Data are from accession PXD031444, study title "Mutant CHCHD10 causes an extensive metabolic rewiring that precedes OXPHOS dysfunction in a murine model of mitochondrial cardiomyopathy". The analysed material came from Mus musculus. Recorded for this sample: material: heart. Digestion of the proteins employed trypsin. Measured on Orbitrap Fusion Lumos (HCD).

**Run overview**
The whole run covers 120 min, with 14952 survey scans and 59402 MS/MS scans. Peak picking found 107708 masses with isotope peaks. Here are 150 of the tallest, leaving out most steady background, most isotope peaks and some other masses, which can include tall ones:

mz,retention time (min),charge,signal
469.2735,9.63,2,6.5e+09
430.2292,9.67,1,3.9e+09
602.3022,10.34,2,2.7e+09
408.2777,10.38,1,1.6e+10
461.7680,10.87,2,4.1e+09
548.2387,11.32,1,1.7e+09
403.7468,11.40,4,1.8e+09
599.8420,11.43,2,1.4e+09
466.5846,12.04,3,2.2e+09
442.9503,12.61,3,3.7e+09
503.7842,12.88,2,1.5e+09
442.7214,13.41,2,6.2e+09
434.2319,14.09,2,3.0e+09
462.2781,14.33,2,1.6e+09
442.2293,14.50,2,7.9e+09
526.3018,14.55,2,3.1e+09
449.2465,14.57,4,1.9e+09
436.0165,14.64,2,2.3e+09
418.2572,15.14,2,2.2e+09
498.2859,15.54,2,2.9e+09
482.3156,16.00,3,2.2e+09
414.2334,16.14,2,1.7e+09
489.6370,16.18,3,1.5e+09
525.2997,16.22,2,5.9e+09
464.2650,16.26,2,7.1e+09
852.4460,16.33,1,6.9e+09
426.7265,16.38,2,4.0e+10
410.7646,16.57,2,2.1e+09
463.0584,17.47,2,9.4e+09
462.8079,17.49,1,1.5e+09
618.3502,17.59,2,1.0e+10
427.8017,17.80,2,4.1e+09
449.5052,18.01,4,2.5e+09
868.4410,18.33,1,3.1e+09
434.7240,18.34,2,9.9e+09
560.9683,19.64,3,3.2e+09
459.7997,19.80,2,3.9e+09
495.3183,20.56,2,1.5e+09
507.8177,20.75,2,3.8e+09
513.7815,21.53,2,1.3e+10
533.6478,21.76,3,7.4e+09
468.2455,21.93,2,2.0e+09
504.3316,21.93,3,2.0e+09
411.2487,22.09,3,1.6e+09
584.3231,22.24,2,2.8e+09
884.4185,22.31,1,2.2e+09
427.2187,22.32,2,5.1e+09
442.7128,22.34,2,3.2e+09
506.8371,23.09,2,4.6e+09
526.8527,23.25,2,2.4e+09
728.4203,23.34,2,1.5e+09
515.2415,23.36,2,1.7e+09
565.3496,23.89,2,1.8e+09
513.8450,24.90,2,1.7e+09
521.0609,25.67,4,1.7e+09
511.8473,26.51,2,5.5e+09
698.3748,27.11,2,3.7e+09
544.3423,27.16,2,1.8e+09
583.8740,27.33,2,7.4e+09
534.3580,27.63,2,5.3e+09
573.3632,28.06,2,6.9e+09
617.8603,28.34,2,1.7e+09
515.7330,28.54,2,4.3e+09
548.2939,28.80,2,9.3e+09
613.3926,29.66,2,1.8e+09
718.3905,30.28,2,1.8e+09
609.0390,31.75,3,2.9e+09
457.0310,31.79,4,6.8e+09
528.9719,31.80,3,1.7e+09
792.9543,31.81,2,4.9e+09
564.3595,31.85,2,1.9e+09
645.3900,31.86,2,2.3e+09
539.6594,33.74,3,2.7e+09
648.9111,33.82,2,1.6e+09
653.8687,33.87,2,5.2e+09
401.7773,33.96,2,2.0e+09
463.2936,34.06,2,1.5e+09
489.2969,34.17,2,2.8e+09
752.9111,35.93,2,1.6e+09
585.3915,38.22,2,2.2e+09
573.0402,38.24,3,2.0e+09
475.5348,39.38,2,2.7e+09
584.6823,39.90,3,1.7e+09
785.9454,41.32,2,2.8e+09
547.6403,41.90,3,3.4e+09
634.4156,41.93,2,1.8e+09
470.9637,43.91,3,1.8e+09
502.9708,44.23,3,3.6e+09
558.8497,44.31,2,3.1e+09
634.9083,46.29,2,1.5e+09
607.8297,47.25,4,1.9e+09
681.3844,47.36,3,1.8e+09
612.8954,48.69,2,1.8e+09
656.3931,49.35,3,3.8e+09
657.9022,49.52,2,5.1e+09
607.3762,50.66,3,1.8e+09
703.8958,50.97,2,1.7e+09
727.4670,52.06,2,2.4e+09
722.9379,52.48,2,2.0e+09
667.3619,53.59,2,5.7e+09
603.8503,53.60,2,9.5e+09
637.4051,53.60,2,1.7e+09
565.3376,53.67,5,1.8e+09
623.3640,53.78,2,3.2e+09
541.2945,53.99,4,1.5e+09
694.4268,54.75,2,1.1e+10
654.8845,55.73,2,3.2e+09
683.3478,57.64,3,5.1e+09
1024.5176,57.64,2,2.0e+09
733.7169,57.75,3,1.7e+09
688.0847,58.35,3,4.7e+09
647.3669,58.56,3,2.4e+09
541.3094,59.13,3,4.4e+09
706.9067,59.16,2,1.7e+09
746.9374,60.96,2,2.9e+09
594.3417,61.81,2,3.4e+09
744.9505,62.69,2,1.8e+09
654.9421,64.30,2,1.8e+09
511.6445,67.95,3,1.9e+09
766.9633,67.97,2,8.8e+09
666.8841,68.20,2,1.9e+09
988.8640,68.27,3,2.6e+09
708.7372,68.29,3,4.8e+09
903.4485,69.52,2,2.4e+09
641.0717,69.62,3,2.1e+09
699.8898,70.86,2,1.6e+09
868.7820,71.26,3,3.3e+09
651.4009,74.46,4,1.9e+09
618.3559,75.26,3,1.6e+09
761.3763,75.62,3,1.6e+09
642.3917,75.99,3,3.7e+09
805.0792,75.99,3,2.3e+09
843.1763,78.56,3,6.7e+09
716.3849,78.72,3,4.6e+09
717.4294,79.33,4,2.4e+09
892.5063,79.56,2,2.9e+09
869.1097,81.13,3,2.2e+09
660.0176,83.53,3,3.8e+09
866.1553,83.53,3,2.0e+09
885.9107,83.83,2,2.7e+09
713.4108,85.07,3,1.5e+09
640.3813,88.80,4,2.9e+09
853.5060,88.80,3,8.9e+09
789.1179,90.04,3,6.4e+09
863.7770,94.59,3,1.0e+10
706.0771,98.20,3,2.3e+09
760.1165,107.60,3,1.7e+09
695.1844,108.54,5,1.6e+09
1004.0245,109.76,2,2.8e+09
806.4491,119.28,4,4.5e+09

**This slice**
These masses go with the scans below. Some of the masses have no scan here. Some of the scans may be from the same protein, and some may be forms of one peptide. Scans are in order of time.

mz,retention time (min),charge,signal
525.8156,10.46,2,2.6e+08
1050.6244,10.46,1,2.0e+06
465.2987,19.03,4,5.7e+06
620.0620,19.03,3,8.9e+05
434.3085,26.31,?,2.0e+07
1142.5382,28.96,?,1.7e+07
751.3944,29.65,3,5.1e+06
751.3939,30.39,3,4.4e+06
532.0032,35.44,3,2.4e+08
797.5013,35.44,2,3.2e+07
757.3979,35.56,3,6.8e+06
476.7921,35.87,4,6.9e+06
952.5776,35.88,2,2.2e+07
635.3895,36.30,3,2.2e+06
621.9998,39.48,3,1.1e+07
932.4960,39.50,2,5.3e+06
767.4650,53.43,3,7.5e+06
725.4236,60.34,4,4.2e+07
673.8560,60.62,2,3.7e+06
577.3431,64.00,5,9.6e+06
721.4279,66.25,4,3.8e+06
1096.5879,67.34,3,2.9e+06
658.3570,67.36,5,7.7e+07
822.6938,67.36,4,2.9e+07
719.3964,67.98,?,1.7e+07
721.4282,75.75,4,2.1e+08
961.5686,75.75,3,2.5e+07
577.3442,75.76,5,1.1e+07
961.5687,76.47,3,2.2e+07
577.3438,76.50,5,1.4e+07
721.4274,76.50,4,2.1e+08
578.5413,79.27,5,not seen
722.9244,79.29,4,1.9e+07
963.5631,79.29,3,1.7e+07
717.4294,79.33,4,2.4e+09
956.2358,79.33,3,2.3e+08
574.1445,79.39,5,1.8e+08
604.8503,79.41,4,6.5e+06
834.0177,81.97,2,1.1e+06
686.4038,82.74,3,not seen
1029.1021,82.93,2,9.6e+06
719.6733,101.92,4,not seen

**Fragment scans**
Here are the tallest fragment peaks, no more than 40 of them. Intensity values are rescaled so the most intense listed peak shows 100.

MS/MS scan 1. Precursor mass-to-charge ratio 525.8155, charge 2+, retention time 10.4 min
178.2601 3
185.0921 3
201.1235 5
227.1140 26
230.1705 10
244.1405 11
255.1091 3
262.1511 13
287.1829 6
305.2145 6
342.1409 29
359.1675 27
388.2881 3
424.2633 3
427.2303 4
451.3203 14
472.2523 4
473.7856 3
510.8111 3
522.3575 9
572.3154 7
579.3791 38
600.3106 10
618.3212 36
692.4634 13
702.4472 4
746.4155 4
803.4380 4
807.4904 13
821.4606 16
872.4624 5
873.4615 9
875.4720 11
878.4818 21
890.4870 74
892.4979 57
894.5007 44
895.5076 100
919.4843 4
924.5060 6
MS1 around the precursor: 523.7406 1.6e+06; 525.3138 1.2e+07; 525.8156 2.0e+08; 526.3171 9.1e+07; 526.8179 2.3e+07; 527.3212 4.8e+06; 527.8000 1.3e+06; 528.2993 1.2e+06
Proposed peptide: SRDIGAK(+304.21) [confident]
Matched peaks:
227.1140 b2-NH3
244.1405 b2
305.2145 tag ion
342.1409 b3-NH3
359.1675 b3
451.3203 y1
472.2523 b4
473.7856 y6-NH3^2
522.3575 y2
572.3154 a6
579.3791 y3
600.3106 b6
692.4634 y4
807.4904 y5

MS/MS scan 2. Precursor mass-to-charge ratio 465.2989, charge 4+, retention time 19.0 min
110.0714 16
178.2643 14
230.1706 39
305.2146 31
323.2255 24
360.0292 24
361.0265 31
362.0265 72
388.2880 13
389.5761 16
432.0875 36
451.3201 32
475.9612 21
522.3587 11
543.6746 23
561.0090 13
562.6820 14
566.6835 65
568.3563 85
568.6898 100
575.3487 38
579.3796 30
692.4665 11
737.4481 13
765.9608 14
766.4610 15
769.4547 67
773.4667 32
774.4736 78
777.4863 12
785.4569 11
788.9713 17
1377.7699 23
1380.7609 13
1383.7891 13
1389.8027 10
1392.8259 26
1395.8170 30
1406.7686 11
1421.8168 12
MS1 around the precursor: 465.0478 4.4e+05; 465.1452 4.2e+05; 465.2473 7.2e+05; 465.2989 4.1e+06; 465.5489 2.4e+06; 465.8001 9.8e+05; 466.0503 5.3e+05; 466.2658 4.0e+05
Relative to scan 1, the neutral mass is about 807.55 Da heavier. Recurring here: that scan's y1, y2, y3 and y4.
Proposed peptide: (+304.21)-AK(+304.21)SRDIGAK(+304.21) [fairly confident]
Matched peaks:
305.2146 tag ion
389.5761 b5^3
451.3201 y1
522.3587 y2
575.3487 b5-NH3^2
579.3796 y3
692.4665 y4

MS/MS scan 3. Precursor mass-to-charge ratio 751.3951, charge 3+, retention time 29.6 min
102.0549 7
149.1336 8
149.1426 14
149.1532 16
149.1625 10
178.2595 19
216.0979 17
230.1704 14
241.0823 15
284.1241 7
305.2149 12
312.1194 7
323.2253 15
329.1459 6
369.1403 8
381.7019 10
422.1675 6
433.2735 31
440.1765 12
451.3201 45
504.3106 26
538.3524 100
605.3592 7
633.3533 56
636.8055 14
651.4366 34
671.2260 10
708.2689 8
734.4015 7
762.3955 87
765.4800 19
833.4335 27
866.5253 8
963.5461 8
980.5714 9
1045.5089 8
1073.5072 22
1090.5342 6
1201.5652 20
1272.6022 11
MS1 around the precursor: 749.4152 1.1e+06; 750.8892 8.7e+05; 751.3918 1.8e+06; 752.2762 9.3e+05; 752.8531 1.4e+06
Proposed peptide: (+304.21)-QAEEAE(-18.01)EQANTNLSK(+304.21) [tentative]; (+304.21)-QAEEAEE(-18.01)QANTNLSK(+304.21) [tentative]
The site of the modification is ambiguous.
Matched peaks (best match):
102.0549 immonium E
216.0979 internal NT
241.0823 internal E(-18.01)E
305.2149 tag ion
312.1194 internal EAE(-18.01)
329.1459 internal EQA
369.1403 internal E(-18.01)EQ
433.2735 b1
440.1765 internal AE(-18.01)EQ
451.3201 y1
504.3106 b2
538.3524 y2
605.3592 a3
633.3533 b3
651.4366 y3
734.4015 a4
762.3955 b4
765.4800 y4
833.4335 b5
866.5253 y5
963.5461 y6-NH3
980.5714 y6
1045.5089 a7
1073.5072 b7
1201.5652 b8
1272.6022 b9

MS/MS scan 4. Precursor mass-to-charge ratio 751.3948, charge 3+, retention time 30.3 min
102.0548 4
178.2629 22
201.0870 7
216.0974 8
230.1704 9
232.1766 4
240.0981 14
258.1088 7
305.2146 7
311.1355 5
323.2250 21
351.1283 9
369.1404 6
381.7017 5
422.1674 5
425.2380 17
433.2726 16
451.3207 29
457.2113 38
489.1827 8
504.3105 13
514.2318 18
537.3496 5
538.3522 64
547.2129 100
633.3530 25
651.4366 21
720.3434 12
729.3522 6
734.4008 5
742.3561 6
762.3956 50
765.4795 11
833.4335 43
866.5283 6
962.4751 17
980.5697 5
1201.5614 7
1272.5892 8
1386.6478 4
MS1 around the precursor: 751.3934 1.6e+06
Proposed peptide: (+304.21)-QAEEAEE(-18.01)QANTNLSK(+304.21) [fairly confident]
Matched peaks:
102.0548 immonium E
201.0870 internal AE
216.0974 internal NT
240.0981 internal E(-18.01)Q
305.2146 tag ion
311.1355 internal E(-18.01)QA
351.1283 internal EE(-18.01)Q-H2O
369.1404 internal EE(-18.01)Q
433.2726 b1
451.3207 y1
504.3105 b2
538.3522 y2
633.3530 b3
651.4366 y3
734.4008 a4
762.3956 b4
765.4795 y4
833.4335 b5
866.5283 y5
962.4751 b6
980.5697 y6
1201.5614 b8
1386.6478 b10

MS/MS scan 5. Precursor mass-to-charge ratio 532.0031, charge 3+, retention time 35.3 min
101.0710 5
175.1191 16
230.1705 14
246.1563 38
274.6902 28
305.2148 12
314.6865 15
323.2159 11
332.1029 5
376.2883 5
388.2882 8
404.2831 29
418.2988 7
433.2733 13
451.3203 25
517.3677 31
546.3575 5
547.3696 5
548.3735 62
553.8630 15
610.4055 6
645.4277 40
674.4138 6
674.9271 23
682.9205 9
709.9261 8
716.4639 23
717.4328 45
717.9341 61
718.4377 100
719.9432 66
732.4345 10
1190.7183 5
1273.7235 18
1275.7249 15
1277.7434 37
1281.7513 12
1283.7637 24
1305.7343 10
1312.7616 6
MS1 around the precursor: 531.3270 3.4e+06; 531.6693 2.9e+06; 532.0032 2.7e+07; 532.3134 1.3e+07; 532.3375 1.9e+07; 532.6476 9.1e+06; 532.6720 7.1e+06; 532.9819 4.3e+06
Proposed peptide: (+304.21)-QIQK(+304.21)LEAR [tentative]; (+304.21)-QLQK(+304.21)LEAR [tentative]
The sequence fits with Ile and with Leu.
Matched peaks (best match):
101.0710 immonium Q
175.1191 y1
246.1563 y2
305.2148 tag ion
433.2733 b1
546.3575 b2
553.8630 b4^2
610.4055 b5^2
674.4138 b3
674.9271 b6^2

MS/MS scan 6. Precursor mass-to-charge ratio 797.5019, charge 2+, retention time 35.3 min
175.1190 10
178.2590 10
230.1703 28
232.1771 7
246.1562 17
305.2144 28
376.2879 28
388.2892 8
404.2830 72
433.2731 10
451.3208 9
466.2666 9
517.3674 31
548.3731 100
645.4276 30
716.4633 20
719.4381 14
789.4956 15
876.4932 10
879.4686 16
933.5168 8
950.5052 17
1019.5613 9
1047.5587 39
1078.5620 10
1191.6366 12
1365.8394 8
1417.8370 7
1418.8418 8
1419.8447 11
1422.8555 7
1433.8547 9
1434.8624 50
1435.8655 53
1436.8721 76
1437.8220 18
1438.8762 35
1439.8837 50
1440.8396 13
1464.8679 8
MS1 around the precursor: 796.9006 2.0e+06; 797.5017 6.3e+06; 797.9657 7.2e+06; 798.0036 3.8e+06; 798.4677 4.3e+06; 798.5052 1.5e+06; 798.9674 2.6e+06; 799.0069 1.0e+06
Proposed peptide: (+304.21)-QIQK(+304.21)LEAR [tentative]; (+304.21)-QLQK(+304.21)LEAR [tentative]
The sequence fits with Ile and with Leu.
Matched peaks (best match):
175.1190 y1
246.1562 y2
305.2144 tag ion
433.2731 b1
Probably co-isolated: (+304.21)-VIQAC(+57.02)GNPK(+304.21)/2 at m/z 797.97, with y1 451.3208, b2 517.3674, y2 548.3731, b3 645.4276, b4 716.4633, y4 719.4381, b5 876.4932, y5 879.4686, b6 933.5168, y6 950.5052, b7 1047.5587, y7 1078.5620

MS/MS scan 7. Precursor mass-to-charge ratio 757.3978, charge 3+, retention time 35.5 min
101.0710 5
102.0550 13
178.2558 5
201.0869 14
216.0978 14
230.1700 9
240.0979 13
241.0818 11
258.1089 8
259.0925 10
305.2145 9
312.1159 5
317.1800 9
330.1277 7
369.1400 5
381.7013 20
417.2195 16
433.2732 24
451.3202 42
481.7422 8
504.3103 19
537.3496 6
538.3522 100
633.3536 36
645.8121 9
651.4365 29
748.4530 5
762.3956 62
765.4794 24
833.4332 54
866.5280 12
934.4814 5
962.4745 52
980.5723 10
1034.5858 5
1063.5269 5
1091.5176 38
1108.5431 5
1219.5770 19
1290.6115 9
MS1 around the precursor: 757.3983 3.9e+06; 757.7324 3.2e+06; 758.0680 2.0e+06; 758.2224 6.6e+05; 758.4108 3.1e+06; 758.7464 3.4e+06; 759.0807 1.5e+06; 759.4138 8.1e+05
Against scan 4, the neutral mass is about 18.01 Da heavier. The peaks in common include that scan's b5, b6, y1, y2, y3, y4, y5 and y6. Moved by the same mass: that scan's b8 to 1219.5770.
Proposed peptide: (+304.21)-QAEEAEEQANTNLSK(+304.21) [confident]
Matched peaks:
101.0710 immonium Q
102.0550 immonium E
201.0869 internal AE
216.0978 internal NT
240.0979 internal EQ-H2O
241.0818 internal EE-H2O
258.1089 internal EQ
259.0925 internal EE
305.2145 tag ion
330.1277 internal AEE
433.2732 b1
451.3202 y1
504.3103 b2
538.3522 y2
633.3536 b3
651.4365 y3
748.4530 y4-NH3
762.3956 b4
765.4794 y4
833.4332 b5
866.5280 y5
934.4814 a6
962.4745 b6
980.5723 y6
1034.5858 y7-NH3
1063.5269 a7
1091.5176 b7
1219.5770 b8
1290.6115 b9

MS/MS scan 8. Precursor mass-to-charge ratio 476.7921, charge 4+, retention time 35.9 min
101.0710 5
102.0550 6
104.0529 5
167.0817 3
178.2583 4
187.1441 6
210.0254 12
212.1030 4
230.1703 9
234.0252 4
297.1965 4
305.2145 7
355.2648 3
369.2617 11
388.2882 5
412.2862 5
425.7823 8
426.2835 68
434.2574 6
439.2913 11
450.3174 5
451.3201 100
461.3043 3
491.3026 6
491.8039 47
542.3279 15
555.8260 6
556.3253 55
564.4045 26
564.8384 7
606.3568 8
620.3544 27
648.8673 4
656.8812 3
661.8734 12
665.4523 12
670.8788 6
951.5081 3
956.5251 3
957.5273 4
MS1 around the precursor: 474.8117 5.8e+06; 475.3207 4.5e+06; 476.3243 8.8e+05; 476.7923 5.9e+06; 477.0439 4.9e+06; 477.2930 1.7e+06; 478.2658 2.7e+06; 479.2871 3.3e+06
Proposed peptide: (+304.21)-K(+304.21)NMEQTIK(+304.21) [confident]
Matched peaks:
101.0710 immonium Q
102.0550 immonium E
104.0529 immonium M
305.2145 tag ion
369.2617 b1^2
426.2835 b2^2
451.3201 y1
491.8039 b3^2
556.3253 b4^2
564.4045 y2
620.3544 b5^2
661.8734 b6-H2O^2
665.4523 y3
670.8788 b6^2

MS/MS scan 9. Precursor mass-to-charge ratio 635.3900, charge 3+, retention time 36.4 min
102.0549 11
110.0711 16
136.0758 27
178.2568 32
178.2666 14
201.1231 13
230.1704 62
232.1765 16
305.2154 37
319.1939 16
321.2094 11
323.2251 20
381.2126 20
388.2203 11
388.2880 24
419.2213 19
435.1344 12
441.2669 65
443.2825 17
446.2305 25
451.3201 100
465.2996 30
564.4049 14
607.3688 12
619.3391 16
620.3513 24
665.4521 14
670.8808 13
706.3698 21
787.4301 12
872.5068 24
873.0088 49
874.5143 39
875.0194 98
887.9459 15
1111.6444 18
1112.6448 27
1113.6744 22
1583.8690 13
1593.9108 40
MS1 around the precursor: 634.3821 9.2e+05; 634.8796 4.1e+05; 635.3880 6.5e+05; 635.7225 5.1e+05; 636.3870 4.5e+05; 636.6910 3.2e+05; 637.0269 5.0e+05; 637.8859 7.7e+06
The same neutral mass as scan 8, in a different charge state. Shared peaks include that scan's b5^2, b6^2, y1, y2 and y3.
Proposed peptide: (+304.21)-K(+304.21)NMEQTIK(+304.21) [confident]
Matched peaks:
102.0549 immonium E
305.2154 tag ion
451.3201 y1
564.4049 y2
620.3513 b5^2
665.4521 y3
670.8808 b6^2
1111.6444 b4

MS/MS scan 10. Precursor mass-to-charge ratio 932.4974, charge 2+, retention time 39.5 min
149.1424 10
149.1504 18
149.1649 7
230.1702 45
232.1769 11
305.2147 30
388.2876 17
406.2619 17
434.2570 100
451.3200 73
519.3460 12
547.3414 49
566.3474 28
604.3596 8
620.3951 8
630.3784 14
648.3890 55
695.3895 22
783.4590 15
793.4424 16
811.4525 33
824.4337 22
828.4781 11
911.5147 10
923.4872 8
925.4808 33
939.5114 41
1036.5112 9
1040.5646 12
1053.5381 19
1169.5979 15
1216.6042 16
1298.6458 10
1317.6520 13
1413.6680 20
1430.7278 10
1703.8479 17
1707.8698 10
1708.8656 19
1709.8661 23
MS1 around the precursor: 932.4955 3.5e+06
Proposed peptide: (+304.21)-ELTYQTEEDK(+304.21) [confident]
Matched peaks:
305.2147 tag ion
406.2619 a1
434.2570 b1
451.3200 y1
519.3460 a2
547.3414 b2
566.3474 y2
620.3951 a3
630.3784 b3-H2O
648.3890 b3
695.3895 y3
783.4590 a4
793.4424 b4-H2O
811.4525 b4
824.4337 y4
911.5147 a5
923.4872 parent-H2O^2
925.4808 y5
939.5114 b5
1036.5112 y6-NH3
1040.5646 b6
1053.5381 y6
1169.5979 b7
1216.6042 y7
1298.6458 b8
1317.6520 y8
1413.6680 b9
1430.7278 y9

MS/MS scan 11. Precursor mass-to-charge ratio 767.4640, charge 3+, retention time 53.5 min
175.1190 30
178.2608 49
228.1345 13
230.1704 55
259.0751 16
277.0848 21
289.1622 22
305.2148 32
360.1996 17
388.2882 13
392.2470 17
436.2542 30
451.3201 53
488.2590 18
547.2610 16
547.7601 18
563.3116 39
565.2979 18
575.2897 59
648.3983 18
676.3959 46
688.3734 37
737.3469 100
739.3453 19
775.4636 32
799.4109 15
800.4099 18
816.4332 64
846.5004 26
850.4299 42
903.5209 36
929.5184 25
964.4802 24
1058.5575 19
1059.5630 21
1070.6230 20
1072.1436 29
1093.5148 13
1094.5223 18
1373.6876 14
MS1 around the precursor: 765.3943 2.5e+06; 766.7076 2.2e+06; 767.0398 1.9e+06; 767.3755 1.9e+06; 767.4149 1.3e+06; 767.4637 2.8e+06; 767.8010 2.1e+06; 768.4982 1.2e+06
Proposed peptide: (+304.21)-SGNIVAGIANESK(+304.21)K(+304.21) [confident]
Matched peaks:
228.1345 internal VAG
305.2148 tag ion
392.2470 b1
451.3201 y1
563.3116 b3
648.3983 a4
676.3959 b4
775.4636 b5
846.5004 b6
903.5209 b7
1070.6230 b9-NH3
Probably co-isolated: (+304.21)-MEGDLNEM(+15.99)EIQLSQANR/3 at m/z 766.71, with y1 175.1190, y2 289.1622, y3 360.1996, y4 488.2590, b2 565.2979, y5 575.2897, y6 688.3734, b4 737.3469, y7 816.4332, b5 850.4299, y8 929.5184, y9 1058.5575, b7 1093.5148

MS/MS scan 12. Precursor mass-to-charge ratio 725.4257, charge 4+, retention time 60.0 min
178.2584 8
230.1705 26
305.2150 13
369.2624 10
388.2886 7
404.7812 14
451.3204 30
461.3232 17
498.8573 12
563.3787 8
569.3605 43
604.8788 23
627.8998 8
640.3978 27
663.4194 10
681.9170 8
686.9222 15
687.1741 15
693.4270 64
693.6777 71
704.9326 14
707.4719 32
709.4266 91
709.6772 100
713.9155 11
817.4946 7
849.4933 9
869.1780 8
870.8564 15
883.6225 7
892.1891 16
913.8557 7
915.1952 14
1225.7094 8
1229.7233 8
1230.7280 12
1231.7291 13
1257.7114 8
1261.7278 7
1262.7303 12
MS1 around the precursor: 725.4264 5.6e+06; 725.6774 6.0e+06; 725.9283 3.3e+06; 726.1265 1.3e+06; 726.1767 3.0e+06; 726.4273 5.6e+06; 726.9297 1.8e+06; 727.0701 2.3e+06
Proposed peptide: (+304.21)-K(+304.21)AITDAAM(+15.99)M(+15.99)AEELK(+304.21)K(+304.21) [confident]
Matched peaks:
305.2150 tag ion
369.2624 b1^2
404.7812 b2^2
451.3204 y1
461.3232 b3^2
498.8573 y3^2
563.3787 y4^2
569.3605 b5^2
604.8788 b6^2
627.8998 y5^2
640.3978 b7^2
663.4194 y6^2
709.4266 parent-CH4SO^4
709.6772 parent-CH4SO^4 isotope
713.9155 b8^2
883.6225 y2

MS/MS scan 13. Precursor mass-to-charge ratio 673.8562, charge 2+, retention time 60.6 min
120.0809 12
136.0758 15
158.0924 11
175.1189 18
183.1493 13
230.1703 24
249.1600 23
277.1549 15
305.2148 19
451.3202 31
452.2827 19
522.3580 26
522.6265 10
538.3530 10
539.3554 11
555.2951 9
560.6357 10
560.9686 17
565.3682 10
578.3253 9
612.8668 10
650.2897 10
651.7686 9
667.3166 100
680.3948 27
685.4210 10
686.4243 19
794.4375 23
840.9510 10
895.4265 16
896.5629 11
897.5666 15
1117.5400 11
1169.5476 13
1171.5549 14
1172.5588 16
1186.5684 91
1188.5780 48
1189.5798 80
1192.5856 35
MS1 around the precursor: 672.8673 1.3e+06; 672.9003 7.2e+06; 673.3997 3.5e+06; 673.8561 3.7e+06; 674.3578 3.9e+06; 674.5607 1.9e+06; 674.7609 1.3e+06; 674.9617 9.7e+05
Proposed peptide: (+304.21)-FLDNFSSGR [confident]
Matched peaks:
120.0809 immonium F
158.0924 y1-NH3
175.1189 y1
305.2148 tag ion
452.2827 b1
565.3682 b2
650.2897 y6-NH3
667.3166 y6
680.3948 b3
794.4375 b4
895.4265 y8

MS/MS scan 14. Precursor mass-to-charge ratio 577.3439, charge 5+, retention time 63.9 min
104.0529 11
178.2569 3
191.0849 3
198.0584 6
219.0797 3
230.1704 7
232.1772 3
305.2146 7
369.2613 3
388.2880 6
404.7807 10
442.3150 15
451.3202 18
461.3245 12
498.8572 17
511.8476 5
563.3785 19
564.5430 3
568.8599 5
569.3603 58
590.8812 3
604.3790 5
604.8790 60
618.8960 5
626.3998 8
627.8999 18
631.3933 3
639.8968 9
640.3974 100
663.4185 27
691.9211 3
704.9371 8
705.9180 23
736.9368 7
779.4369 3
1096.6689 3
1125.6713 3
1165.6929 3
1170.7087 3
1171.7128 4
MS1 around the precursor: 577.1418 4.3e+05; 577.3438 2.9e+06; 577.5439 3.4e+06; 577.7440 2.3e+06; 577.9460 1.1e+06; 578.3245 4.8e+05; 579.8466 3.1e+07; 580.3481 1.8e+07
Against scan 12, the neutral mass is about 15.99 Da lighter. Shared peaks include that scan's b5^2, b6^2, b7^2, y1, y3^2, y4^2, y5^2 and y6^2. Moved by the same mass, divided by the ion's charge: scan 12's b8^2 to 705.9180.
Proposed peptide: (+304.21)-K(+304.21)AITDAAMM(+15.99)AEELK(+304.21)K(+304.21) [confident]
Matched peaks:
104.0529 immonium M
191.0849 internal M(+15.99)A-CO
219.0797 internal M(+15.99)A
305.2146 tag ion
369.2613 b1^2
404.7807 b2^2
442.3150 y2^2
451.3202 y1
461.3245 b3^2
498.8572 y3^2
511.8476 b4^2
563.3785 y4^2
564.5430 parent-CH4SO^5
569.3603 b5^2
604.8790 b6^2
618.8960 y5-H2O^2
627.8999 y5^2
631.3933 b7-H2O^2
640.3974 b7^2
663.4185 y6^2
704.9371 y7-CH4SO^2
705.9180 b8^2
736.9368 y7^2
779.4369 b9^2

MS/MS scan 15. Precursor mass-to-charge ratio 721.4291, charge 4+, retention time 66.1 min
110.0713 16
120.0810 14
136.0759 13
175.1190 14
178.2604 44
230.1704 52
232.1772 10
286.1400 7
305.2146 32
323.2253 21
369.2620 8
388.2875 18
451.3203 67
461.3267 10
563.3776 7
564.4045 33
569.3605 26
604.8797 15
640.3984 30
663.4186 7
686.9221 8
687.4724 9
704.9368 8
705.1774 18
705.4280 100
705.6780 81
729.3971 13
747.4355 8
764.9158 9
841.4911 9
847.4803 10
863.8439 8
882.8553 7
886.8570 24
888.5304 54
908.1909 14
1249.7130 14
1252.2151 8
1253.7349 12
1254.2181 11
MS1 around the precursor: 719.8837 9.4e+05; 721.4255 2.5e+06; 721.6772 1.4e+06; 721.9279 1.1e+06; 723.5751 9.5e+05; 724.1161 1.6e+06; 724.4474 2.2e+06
Same neutral mass as scan 14, at another charge, but 2 min later. Shared peaks include scan 14's b1^2, b3^2, b5^2, b6^2, b7^2, y1, y4^2 and y6^2.
Proposed peptide: (+304.21)-K(+304.21)AITDAAMM(+15.99)AEELK(+304.21)K(+304.21) [tentative]; (+304.21)-K(+304.21)AITDAAM(+15.99)MAEELK(+304.21)K(+304.21) [tentative]
The site of the modification is ambiguous.
Matched peaks (best match):
305.2146 tag ion
369.2620 b1^2
451.3203 y1
461.3267 b3^2
563.3776 y4^2
569.3605 b5^2
604.8797 b6^2
640.3984 b7^2
663.4186 y6^2
705.4280 parent-CH4SO^4
705.6780 parent-CH4SO^4 isotope

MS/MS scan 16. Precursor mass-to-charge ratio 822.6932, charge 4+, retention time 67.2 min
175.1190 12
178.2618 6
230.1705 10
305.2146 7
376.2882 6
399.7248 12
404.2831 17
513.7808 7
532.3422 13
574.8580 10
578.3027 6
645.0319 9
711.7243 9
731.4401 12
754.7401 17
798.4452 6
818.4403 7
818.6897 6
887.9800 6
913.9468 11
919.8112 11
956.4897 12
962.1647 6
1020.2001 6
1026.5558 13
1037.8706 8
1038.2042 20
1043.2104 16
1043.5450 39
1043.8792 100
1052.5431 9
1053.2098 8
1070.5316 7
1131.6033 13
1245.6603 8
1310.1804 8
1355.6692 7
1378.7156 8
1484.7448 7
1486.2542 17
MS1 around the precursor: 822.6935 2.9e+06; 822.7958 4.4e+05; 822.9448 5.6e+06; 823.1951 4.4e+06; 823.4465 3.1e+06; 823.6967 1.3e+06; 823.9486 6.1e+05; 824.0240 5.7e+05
Proposed peptide: (+304.21)-VQHELDEAEERADIAESQVNK(+304.21)LR [confident]
Matched peaks:
175.1190 y1
305.2146 tag ion
376.2882 a1
399.7248 b4^2
404.2831 b1
513.7808 b6^2
532.3422 b2
574.8580 y7^2
578.3027 b7^2
645.0319 y14^3
711.7243 y16^3
731.4401 y10^2
754.7401 y17^3
798.4452 b4
818.4403 parent-NH3^4
818.6897 parent-NH3^4 isotope
913.9468 b13^2
962.1647 y22^3
1026.5558 b6
1070.5316 b16^2
1131.6033 y17^2
1245.6603 y19^2
1310.1804 y20^2
1355.6692 b9
1378.7156 y21^2

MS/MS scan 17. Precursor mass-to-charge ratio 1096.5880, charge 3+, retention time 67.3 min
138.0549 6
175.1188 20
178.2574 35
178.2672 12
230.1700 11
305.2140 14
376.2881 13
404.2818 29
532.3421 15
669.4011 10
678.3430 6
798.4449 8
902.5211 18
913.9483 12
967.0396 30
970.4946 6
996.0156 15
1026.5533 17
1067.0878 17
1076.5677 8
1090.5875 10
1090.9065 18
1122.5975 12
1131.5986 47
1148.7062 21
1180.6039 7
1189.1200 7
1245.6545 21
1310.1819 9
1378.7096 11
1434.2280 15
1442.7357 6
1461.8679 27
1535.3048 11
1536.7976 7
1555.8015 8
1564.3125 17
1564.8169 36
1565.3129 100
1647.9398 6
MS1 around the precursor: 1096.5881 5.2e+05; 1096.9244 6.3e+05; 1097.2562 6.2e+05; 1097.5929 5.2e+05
Same neutral mass as scan 16, in a different charge state and at about the same time. Shared peaks include that scan's b4, b6, b13^2, y1, y17^2, y19^2, y20^2 and y21^2.
Proposed peptide: (+304.21)-VQHELDEAEERADIAESQVNK(+304.21)LR [confident]
Matched peaks:
175.1188 y1
305.2140 tag ion
376.2881 a1
404.2818 b1
532.3421 b2
669.4011 b3
678.3430 b9^2
798.4449 b4
902.5211 y13^2
913.9483 b13^2
967.0396 y14^2
970.4946 b14^2
1026.5533 b6
1067.0878 y16^2
1090.5875 parent-H2O^3
1090.9065 parent-NH3^3
1122.5975 y17-H2O^2
1131.5986 y17^2
1148.7062 y7
1180.6039 y18-NH3^2
1189.1200 y18^2
1245.6545 y19^2
1310.1819 y20^2
1378.7096 y21^2
1434.2280 y22-NH3^2
1442.7357 y22^2
1461.8679 y10
1647.9398 y12

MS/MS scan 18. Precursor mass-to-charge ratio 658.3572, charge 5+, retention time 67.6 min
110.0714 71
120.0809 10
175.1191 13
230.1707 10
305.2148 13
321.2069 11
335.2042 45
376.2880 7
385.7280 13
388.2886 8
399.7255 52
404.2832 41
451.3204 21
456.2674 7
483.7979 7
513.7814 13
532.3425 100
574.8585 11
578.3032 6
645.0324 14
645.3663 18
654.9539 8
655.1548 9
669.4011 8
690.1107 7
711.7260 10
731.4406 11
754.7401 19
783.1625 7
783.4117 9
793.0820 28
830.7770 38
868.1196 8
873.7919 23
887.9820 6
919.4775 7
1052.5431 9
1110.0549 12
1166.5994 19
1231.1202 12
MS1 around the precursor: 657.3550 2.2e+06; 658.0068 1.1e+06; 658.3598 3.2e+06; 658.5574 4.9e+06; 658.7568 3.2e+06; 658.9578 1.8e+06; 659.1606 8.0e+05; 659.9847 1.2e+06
Same neutral mass as scan 16, at another charge and at about the same time. Recurring here: that scan's b6^2, b7^2, y1, y7^2, y10^2, y14^3, y16^3 and y17^3.
Proposed peptide: (+304.21)-VQHELDEAEERADIAESQVNK(+304.21)LR [confident]
Matched peaks:
110.0714 immonium H
175.1191 y1
305.2148 tag ion
335.2042 b3^2
376.2880 a1
399.7255 b4^2
404.2832 b1
456.2674 b5^2
513.7814 b6^2
532.3425 b2
574.8585 y7^2
578.3032 b7^2
645.0324 y14^3
645.3663 y14^3 isotope
654.9539 parent-NH3^5
655.1548 parent-NH3^5 isotope
669.4011 b3
711.7260 y16^3
731.4406 y10^2
754.7401 y17^3
793.0820 y18^3
830.7770 y19^3
873.7919 y20^3
919.4775 y21^3

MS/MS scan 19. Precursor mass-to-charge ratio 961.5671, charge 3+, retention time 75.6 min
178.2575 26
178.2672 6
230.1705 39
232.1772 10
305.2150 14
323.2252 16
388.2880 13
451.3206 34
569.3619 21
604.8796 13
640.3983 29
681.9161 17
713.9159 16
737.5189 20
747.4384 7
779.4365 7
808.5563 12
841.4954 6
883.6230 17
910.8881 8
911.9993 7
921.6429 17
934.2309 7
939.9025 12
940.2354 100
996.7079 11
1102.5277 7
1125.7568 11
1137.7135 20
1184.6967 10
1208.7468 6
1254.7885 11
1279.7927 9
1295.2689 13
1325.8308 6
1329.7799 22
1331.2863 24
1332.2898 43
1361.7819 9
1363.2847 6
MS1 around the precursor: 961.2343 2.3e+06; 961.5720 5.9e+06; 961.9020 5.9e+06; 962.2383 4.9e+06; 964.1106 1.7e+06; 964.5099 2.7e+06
Same neutral mass as scan 14, in a different charge state, but 12 min later. A modification may sit on another residue here, which would move the fragments between the two sites. Recurring here: that scan's b5^2, b6^2, b7^2, b9^2 and y1.
Proposed peptide: (+304.21)-K(+304.21)AITDAAM(+15.99)MAEELK(+304.21)K(+304.21) [fairly confident]
Matched peaks:
305.2150 tag ion
451.3206 y1
569.3619 b5^2
604.8796 b6^2
640.3983 b7^2
713.9159 b8^2
737.5189 b1
779.4365 b9^2
808.5563 b2
883.6230 y2
921.6429 b3
940.2354 parent-CH4SO^3
996.7079 y3
1125.7568 y4
1137.7135 b5
1208.7468 b6
1254.7885 y5
1279.7927 b7
1325.8308 y6

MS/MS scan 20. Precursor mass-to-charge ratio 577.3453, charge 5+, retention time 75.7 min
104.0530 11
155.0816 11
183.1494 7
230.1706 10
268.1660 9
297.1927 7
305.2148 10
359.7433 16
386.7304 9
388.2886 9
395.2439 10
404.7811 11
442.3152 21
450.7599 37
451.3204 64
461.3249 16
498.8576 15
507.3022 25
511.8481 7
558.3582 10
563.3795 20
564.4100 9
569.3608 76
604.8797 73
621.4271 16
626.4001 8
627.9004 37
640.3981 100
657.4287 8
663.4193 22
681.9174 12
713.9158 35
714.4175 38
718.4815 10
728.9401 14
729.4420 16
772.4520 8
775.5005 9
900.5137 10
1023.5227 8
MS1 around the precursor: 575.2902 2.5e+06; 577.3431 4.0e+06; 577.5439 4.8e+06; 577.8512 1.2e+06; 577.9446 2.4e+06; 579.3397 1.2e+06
Same precursor as scan 14, but 12 min later. A modification may sit on another residue here, which would move the fragments between the two sites. Shared peaks include scan 14's b6^2, b7^2, y1, y2^2, y3^2, y4^2, y5^2 and y6^2.
Proposed peptide: (+304.21)-K(+304.21)AITDAAM(+15.99)MAEELK(+304.21)K(+304.21) [confident]
Matched peaks:
104.0530 immonium M
305.2148 tag ion
404.7811 b2^2
442.3152 y2^2
451.3204 y1
461.3249 b3^2
498.8576 y3^2
511.8481 b4^2
563.3795 y4^2
569.3608 b5^2
604.8797 b6^2
627.9004 y5^2
640.3981 b7^2
663.4193 y6^2
713.9158 b8^2
714.4175 b8^2 isotope
728.9401 y7^2
729.4420 y7^2 isotope

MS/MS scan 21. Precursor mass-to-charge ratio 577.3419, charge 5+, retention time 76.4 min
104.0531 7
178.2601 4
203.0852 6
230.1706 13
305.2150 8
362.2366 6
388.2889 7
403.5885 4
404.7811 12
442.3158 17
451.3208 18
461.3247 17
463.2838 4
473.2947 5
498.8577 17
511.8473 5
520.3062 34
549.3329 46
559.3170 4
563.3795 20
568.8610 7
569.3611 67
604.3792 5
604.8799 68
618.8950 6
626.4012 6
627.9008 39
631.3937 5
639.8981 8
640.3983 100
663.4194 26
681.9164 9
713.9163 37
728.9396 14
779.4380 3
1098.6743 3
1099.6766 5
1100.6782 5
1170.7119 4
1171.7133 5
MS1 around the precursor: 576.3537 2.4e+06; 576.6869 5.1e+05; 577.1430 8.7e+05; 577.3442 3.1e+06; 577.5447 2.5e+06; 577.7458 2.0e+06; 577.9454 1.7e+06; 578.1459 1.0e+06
Same neutral mass as scan 19, at another charge. Shared peaks include scan 19's b5^2, b6^2, b7^2, b8^2, b9^2 and y1.
Proposed peptide: (+304.21)-K(+304.21)AITDAAM(+15.99)MAEELK(+304.21)K(+304.21) [confident]
Matched peaks:
104.0531 immonium M
203.0852 internal MA
305.2150 tag ion
404.7811 b2^2
442.3158 y2^2
451.3208 y1
461.3247 b3^2
498.8577 y3^2
511.8473 b4^2
563.3795 y4^2
569.3611 b5^2
604.8799 b6^2
618.8950 y5-H2O^2
627.9008 y5^2
631.3937 b7-H2O^2
640.3983 b7^2
663.4194 y6^2
713.9163 b8^2
728.9396 y7^2
779.4380 b9^2

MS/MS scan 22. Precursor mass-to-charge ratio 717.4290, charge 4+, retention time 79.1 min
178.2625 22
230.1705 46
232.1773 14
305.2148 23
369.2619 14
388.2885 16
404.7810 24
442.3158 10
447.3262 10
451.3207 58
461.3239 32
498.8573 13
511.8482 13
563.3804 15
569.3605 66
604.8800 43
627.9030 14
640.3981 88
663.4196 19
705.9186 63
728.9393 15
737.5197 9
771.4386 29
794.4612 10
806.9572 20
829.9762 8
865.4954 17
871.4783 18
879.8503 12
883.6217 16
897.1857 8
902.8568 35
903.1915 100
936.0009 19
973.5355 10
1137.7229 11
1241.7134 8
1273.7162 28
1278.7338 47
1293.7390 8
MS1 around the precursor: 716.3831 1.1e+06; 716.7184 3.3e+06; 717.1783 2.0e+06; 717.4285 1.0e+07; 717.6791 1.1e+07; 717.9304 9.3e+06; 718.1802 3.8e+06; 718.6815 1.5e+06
Compared with scan 21, this peptide measures about 15.99 Da lighter. Recurring here: scan 21's b7^2, y1, y2^2, y3^2, y4^2, y5^2, y6^2 and y7^2. Moved by the same mass, divided by the ion's charge: scan 21's b8^2 to 705.9186, b9^2 to 771.4386.
Proposed peptide: (+304.21)-K(+304.21)AITDAAMMAEELK(+304.21)K(+304.21) [confident]
Matched peaks:
305.2148 tag ion
369.2619 b1^2
404.7810 b2^2
442.3158 y2^2
451.3207 y1
461.3239 b3^2
498.8573 y3^2
511.8482 b4^2
563.3804 y4^2
569.3605 b5^2
604.8800 b6^2
627.9030 y5^2
640.3981 b7^2
663.4196 y6^2
705.9186 b8^2
728.9393 y7^2
737.5197 b1
771.4386 b9^2
794.4612 y8^2
806.9572 b10^2
829.9762 y9^2
865.4954 y10^2
871.4783 b11^2
883.6217 y2
936.0009 b12^2
973.5355 y12^2
1137.7229 b5

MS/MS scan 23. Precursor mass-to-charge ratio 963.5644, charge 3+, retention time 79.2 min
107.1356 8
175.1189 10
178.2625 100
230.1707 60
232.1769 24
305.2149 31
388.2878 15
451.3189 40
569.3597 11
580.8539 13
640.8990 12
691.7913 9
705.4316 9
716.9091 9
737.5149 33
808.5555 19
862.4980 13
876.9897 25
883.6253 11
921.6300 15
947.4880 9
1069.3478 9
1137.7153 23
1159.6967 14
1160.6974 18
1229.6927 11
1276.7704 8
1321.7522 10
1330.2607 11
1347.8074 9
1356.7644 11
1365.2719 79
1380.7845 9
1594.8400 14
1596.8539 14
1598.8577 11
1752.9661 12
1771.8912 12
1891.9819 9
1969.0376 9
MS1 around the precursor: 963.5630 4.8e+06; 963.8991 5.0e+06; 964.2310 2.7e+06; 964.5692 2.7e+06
Against scan 22, the neutral mass is about 21.98 Da heavier. The peaks in common include that scan's b1, b5, b5^2, y1 and y2.
Proposed peptide: (+304.21)-K(+304.21)AITDAAMMAEELK(+304.21)K(+304.21), carrying a sodium ion in place of a proton (+21.982 Da) at an undetermined site [fairly confident]
Matched peaks:
305.2149 tag ion
451.3189 y1
569.3597 b5^2
737.5149 b1
808.5555 b2
883.6253 y2
921.6300 b3
1137.7153 b5
1276.7704 y5
1347.8074 y6

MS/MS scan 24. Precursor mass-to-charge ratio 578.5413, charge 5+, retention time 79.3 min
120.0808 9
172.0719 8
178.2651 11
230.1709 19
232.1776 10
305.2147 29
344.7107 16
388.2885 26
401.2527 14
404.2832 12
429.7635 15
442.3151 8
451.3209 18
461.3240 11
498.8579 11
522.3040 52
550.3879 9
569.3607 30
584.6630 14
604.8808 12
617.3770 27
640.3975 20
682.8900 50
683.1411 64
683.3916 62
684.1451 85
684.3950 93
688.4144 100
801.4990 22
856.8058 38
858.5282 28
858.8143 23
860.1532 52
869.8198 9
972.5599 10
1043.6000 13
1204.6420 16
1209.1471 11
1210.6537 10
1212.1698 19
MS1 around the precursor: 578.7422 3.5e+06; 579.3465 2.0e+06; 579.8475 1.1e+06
Proposed peptide: (+304.21)-K(+304.21)AITDAAMMAEELK(+304.21)K(+304.21) + a sodium ion in place of a proton (+21.982 Da) (site open) [tentative]
Matched peaks:
305.2147 tag ion
442.3151 y2^2
451.3209 y1
461.3240 b3^2
498.8579 y3^2
569.3607 b5^2
584.6630 y10^3
604.8808 b6^2
640.3975 b7^2

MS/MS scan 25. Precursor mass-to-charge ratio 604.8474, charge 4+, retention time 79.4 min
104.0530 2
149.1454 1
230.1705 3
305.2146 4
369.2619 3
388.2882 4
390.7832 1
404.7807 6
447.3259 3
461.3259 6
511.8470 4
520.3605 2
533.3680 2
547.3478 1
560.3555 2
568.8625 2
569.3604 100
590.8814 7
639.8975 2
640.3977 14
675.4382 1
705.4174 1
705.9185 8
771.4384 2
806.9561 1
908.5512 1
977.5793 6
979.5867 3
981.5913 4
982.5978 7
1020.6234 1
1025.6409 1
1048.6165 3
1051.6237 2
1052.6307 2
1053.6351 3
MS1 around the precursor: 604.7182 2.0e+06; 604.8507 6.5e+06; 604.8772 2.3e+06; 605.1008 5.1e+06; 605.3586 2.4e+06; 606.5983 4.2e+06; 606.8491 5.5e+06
Against scan 22, this peptide measures about 450.33 Da lighter. The peaks in common include that scan's b2^2, b3^2, b4^2, b5^2, b7^2, b8^2, b9^2 and b10^2.
Proposed peptide: (+304.21)-K(+304.21)AITDAAMMAEE(-18.01)LK(+304.21) [leaning]; (+304.21)-K(+304.21)AITDAAMMAE(-18.01)ELK(+304.21) [doubtful]
The site of the modification is ambiguous.
Matched peaks (best match):
104.0530 immonium M
305.2146 tag ion
369.2619 b1^2
404.7807 b2^2
461.3259 b3^2
511.8470 b4^2
560.3555 b5-H2O^2
569.3604 b5^2
640.3977 b7^2
675.4382 y3
705.9185 b8^2
771.4384 b9^2
806.9561 b10^2

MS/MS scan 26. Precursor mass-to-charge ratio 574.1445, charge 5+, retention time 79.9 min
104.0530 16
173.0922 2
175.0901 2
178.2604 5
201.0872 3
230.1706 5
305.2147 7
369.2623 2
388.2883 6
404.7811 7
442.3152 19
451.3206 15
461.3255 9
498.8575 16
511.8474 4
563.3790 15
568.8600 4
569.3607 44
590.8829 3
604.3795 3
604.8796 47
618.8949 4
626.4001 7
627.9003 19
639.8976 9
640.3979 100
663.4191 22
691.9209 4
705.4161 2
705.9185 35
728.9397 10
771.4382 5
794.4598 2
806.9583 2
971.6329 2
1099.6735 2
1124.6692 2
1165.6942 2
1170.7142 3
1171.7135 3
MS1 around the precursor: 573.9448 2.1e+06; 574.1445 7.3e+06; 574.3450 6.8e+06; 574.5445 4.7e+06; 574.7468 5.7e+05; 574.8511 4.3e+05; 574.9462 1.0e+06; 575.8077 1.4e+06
The same neutral mass as scan 22, in a different charge state. Recurring here: scan 22's y1, y2^2, y3^2, y4^2, y5^2, y6^2, y7^2 and y8^2.
Proposed peptide: (+304.21)-K(+304.21)AITDAAMMAEELK(+304.21)K(+304.21) [confident]
Matched peaks:
104.0530 immonium M
173.0922 internal AE-CO
201.0872 internal AE
305.2147 tag ion
369.2623 b1^2
404.7811 b2^2
442.3152 y2^2
451.3206 y1
461.3255 b3^2
498.8575 y3^2
511.8474 b4^2
563.3790 y4^2
569.3607 b5^2
604.8796 b6^2
618.8949 y5-H2O^2
627.9003 y5^2
640.3979 b7^2
663.4191 y6^2
705.9185 b8^2
728.9397 y7^2
771.4382 b9^2
794.4598 y8^2
806.9583 b10^2

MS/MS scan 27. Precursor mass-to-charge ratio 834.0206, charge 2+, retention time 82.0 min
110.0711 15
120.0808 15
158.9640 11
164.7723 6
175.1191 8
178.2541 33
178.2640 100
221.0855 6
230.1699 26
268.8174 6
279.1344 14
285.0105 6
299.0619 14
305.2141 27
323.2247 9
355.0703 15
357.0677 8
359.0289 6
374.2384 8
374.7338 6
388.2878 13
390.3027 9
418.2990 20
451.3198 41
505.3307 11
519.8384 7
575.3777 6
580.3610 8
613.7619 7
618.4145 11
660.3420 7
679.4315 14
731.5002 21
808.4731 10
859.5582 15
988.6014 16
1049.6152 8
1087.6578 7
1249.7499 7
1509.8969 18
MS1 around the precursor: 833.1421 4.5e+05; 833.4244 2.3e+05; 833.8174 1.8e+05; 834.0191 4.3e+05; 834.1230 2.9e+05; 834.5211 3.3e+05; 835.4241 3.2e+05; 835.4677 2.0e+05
Proposed peptide: (+304.21)-LSLLQEVEK(+304.21) [confident]
Matched peaks:
305.2141 tag ion
390.3027 a1
418.2990 b1
451.3198 y1
505.3307 b2
580.3610 y2
618.4145 b3
679.4315 y3
731.5002 b4
808.4731 y4
859.5582 b5
988.6014 b6
1049.6152 y6

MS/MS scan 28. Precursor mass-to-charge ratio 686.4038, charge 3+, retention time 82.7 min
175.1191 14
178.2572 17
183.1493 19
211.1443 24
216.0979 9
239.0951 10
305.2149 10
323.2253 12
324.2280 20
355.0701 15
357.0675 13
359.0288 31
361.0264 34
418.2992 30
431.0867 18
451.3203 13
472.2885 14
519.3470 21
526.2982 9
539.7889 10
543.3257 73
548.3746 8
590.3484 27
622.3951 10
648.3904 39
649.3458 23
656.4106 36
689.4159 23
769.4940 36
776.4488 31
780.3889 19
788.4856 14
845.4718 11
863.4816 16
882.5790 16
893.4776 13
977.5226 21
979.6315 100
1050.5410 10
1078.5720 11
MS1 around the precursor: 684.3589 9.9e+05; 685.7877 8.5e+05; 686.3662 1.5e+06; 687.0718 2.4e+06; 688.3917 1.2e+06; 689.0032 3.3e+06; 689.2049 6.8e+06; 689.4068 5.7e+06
Proposed peptide: (+304.21)-LTEQSNTPLLLPLSAR [confident]
Matched peaks:
175.1191 y1
183.1493 internal PL-CO
211.1443 internal PL
216.0979 internal QS
305.2149 tag ion
324.2280 internal PLL
418.2992 b1
519.3470 b2
526.2982 y5-NH3
543.3257 y5
648.3904 b3
656.4106 y6
769.4940 y7
776.4488 b4
845.4718 b5-H2O
863.4816 b5
882.5790 y8
977.5226 b6
979.6315 y9
1078.5720 b7

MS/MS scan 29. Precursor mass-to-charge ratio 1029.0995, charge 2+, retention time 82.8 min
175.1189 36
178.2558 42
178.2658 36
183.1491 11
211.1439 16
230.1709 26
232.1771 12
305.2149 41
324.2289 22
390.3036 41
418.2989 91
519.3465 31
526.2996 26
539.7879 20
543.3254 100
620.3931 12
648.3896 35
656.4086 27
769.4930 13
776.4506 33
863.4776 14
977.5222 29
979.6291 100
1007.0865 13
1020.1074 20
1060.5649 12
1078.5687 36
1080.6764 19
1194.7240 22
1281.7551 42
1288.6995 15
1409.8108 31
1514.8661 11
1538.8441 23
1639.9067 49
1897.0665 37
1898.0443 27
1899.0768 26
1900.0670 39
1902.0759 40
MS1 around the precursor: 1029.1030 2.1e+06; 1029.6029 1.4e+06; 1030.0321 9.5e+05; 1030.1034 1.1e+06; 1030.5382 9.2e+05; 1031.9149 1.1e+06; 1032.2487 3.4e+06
The same neutral mass as scan 28, at another charge and at about the same time. The peaks in common include scan 28's b5, b6, b7, y1, y5, y6, y7 and y9.
Proposed peptide: (+304.21)-LTEQSNTPLLLPLSAR [confident]
Matched peaks:
175.1189 y1
183.1491 internal PL-CO
211.1439 internal PL
305.2149 tag ion
324.2289 internal PLL
390.3036 a1
418.2989 b1
519.3465 b2
526.2996 y5-NH3
543.3254 y5
620.3931 a3
648.3896 b3
656.4086 y6
769.4930 y7
776.4506 b4
863.4776 b5
977.5222 b6
979.6291 y9
1060.5649 b7-H2O
1078.5687 b7
1080.6764 y10
1194.7240 y11
1281.7551 y12
1288.6995 b9
1409.8108 y13
1514.8661 b11
1538.8441 y14
1639.9067 y15

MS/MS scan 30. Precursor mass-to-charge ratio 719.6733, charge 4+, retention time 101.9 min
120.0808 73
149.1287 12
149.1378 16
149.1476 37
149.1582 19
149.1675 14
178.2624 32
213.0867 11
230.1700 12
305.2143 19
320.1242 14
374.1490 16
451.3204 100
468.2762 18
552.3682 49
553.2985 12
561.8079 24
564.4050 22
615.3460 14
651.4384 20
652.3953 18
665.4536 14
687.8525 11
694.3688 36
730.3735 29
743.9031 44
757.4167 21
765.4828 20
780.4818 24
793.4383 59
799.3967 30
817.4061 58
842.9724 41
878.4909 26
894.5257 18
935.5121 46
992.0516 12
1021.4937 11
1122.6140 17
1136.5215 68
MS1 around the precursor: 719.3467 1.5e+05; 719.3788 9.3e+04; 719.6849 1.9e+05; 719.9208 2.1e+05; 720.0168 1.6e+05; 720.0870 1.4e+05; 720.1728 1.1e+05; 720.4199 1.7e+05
Proposed peptide: (+304.21)-NALEVYQHQVVVANILESIK(+304.21) [confident]
Matched peaks:
305.2143 tag ion
451.3204 y1
564.4050 y2
651.4384 y3
694.3688 b9^2
743.9031 b10^2
780.4818 y4
793.4383 b11^2
842.9724 b12^2
878.4909 b13^2
935.5121 b14^2
992.0516 b15^2
1122.6140 b7
Probably co-isolated: (+304.21)-ISFLENNLEQLTK(+304.21)/3 at m/z 719.75, with y2 552.3682, b3 652.3953, y3 665.4536, b4 765.4828, b5 894.5257

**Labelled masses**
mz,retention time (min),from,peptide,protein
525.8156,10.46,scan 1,SRDIGAK(+304.21),Myh6 (or a close relative)
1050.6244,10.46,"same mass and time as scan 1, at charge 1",SRDIGAK(+304.21),Myh6 (or a close relative)
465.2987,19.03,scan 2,(+304.21)-AK(+304.21)SRDIGAK(+304.21),Myh6 (or a close relative)
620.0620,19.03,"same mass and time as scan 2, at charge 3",(+304.21)-AK(+304.21)SRDIGAK(+304.21),Myh6 (or a close relative)
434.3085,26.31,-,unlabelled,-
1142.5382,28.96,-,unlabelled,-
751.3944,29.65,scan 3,(+304.21)-QAEEAE(-18.01)EQANTNLSK(+304.21) (site uncertain),Myh6 (or a close relative)
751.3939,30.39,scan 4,(+304.21)-QAEEAEE(-18.01)QANTNLSK(+304.21),Myh6 (or a close relative)
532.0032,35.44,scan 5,(+304.21)-QIQK(+304.21)LEAR (I or L uncertain),Myh6 (or a close relative)
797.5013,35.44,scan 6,(+304.21)-QIQK(+304.21)LEAR (I or L uncertain),Myh6 (or a close relative)
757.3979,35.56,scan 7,(+304.21)-QAEEAEEQANTNLSK(+304.21),Myh6 (or a close relative)
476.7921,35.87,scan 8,(+304.21)-K(+304.21)NMEQTIK(+304.21),Myh6 (or a close relative)
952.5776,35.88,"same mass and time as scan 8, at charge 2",(+304.21)-K(+304.21)NMEQTIK(+304.21),Myh6 (or a close relative)
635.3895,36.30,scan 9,(+304.21)-K(+304.21)NMEQTIK(+304.21),Myh6 (or a close relative)
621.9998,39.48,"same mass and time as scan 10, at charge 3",(+304.21)-ELTYQTEEDK(+304.21),Myh6
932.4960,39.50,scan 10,(+304.21)-ELTYQTEEDK(+304.21),Myh6
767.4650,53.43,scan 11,(+304.21)-SGNIVAGIANESK(+304.21)K(+304.21),Gmps
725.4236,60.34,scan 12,(+304.21)-K(+304.21)AITDAAM(+15.99)M(+15.99)AEELK(+304.21)K(+304.21),Myh6 (or a close relative)
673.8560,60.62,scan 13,(+304.21)-FLDNFSSGR,Ppcs
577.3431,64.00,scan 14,(+304.21)-K(+304.21)AITDAAMM(+15.99)AEELK(+304.21)K(+304.21),Myh6 (or a close relative)
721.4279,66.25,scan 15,(+304.21)-K(+304.21)AITDAAMM(+15.99)AEELK(+304.21)K(+304.21) (site uncertain),Myh6 (or a close relative)
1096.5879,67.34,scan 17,(+304.21)-VQHELDEAEERADIAESQVNK(+304.21)LR,Myh6 (or a close relative)
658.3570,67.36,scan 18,(+304.21)-VQHELDEAEERADIAESQVNK(+304.21)LR,Myh6 (or a close relative)
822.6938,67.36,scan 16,(+304.21)-VQHELDEAEERADIAESQVNK(+304.21)LR,Myh6 (or a close relative)
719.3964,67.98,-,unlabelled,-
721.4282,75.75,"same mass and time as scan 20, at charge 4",(+304.21)-K(+304.21)AITDAAM(+15.99)MAEELK(+304.21)K(+304.21),Myh6 (or a close relative)
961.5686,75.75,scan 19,(+304.21)-K(+304.21)AITDAAM(+15.99)MAEELK(+304.21)K(+304.21),Myh6 (or a close relative)
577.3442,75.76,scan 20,(+304.21)-K(+304.21)AITDAAM(+15.99)MAEELK(+304.21)K(+304.21),Myh6 (or a close relative)
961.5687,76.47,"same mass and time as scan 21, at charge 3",(+304.21)-K(+304.21)AITDAAM(+15.99)MAEELK(+304.21)K(+304.21),Myh6 (or a close relative)
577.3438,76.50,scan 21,(+304.21)-K(+304.21)AITDAAM(+15.99)MAEELK(+304.21)K(+304.21),Myh6 (or a close relative)
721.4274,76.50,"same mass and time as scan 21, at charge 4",(+304.21)-K(+304.21)AITDAAM(+15.99)MAEELK(+304.21)K(+304.21),Myh6 (or a close relative)
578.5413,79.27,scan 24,"(+304.21)-K(+304.21)AITDAAMMAEELK(+304.21)K(+304.21) and a sodium ion in place of a proton (+21.982 Da), position not fixed by the fragments (only a guess)","Myh6 (or a close relative), if the peptide is right"
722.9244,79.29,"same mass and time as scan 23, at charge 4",(+304.21)-K(+304.21)AITDAAMMAEELK(+304.21)K(+304.21) with a sodium ion in place of a proton (+21.982 Da); the site is not settled,Myh6 (or a close relative)
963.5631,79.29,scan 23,(+304.21)-K(+304.21)AITDAAMMAEELK(+304.21)K(+304.21) with a sodium ion in place of a proton (+21.982 Da) (unlocalised),Myh6 (or a close relative)
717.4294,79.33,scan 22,(+304.21)-K(+304.21)AITDAAMMAEELK(+304.21)K(+304.21),Myh6 (or a close relative)
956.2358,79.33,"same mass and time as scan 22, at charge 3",(+304.21)-K(+304.21)AITDAAMMAEELK(+304.21)K(+304.21),Myh6 (or a close relative)
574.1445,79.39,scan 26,(+304.21)-K(+304.21)AITDAAMMAEELK(+304.21)K(+304.21),Myh6 (or a close relative)
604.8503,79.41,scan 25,(+304.21)-K(+304.21)AITDAAMMAEE(-18.01)LK(+304.21) (site uncertain),Myh6 (or a close relative)
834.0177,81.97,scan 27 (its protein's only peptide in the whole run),(+304.21)-LSLLQEVEK(+304.21),Kif1a (rests on one peptide)
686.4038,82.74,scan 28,(+304.21)-LTEQSNTPLLLPLSAR,Map3k20
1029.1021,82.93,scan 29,(+304.21)-LTEQSNTPLLLPLSAR,Map3k20
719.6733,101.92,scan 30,(+304.21)-NALEVYQHQVVVANILESIK(+304.21),Ppcs

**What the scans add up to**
- Scans 1, 2, 3, 4, 5, 6, 7, 8, 9, 10, 12, 14, 15, 16, 17, 18, 19, 20, 21, 22, 23, 25 and 26: 9 peptides of Myosin-6 (Myh6, Q02566). These scans cover residues 1759-1773, 1786-1793, 1813-1820, 1851-1860, 1883-1897 and 1901-1932 of its 1938 residues. 8 of the peptides could also come from a close relative. Scan 24 may belong here too.
- Scans 13 and 30: 2 peptides of Phosphopantothenate--cysteine ligase (Ppcs, Q8VDG5). These scans cover residues 56-64 and 245-264 of its 311 residues.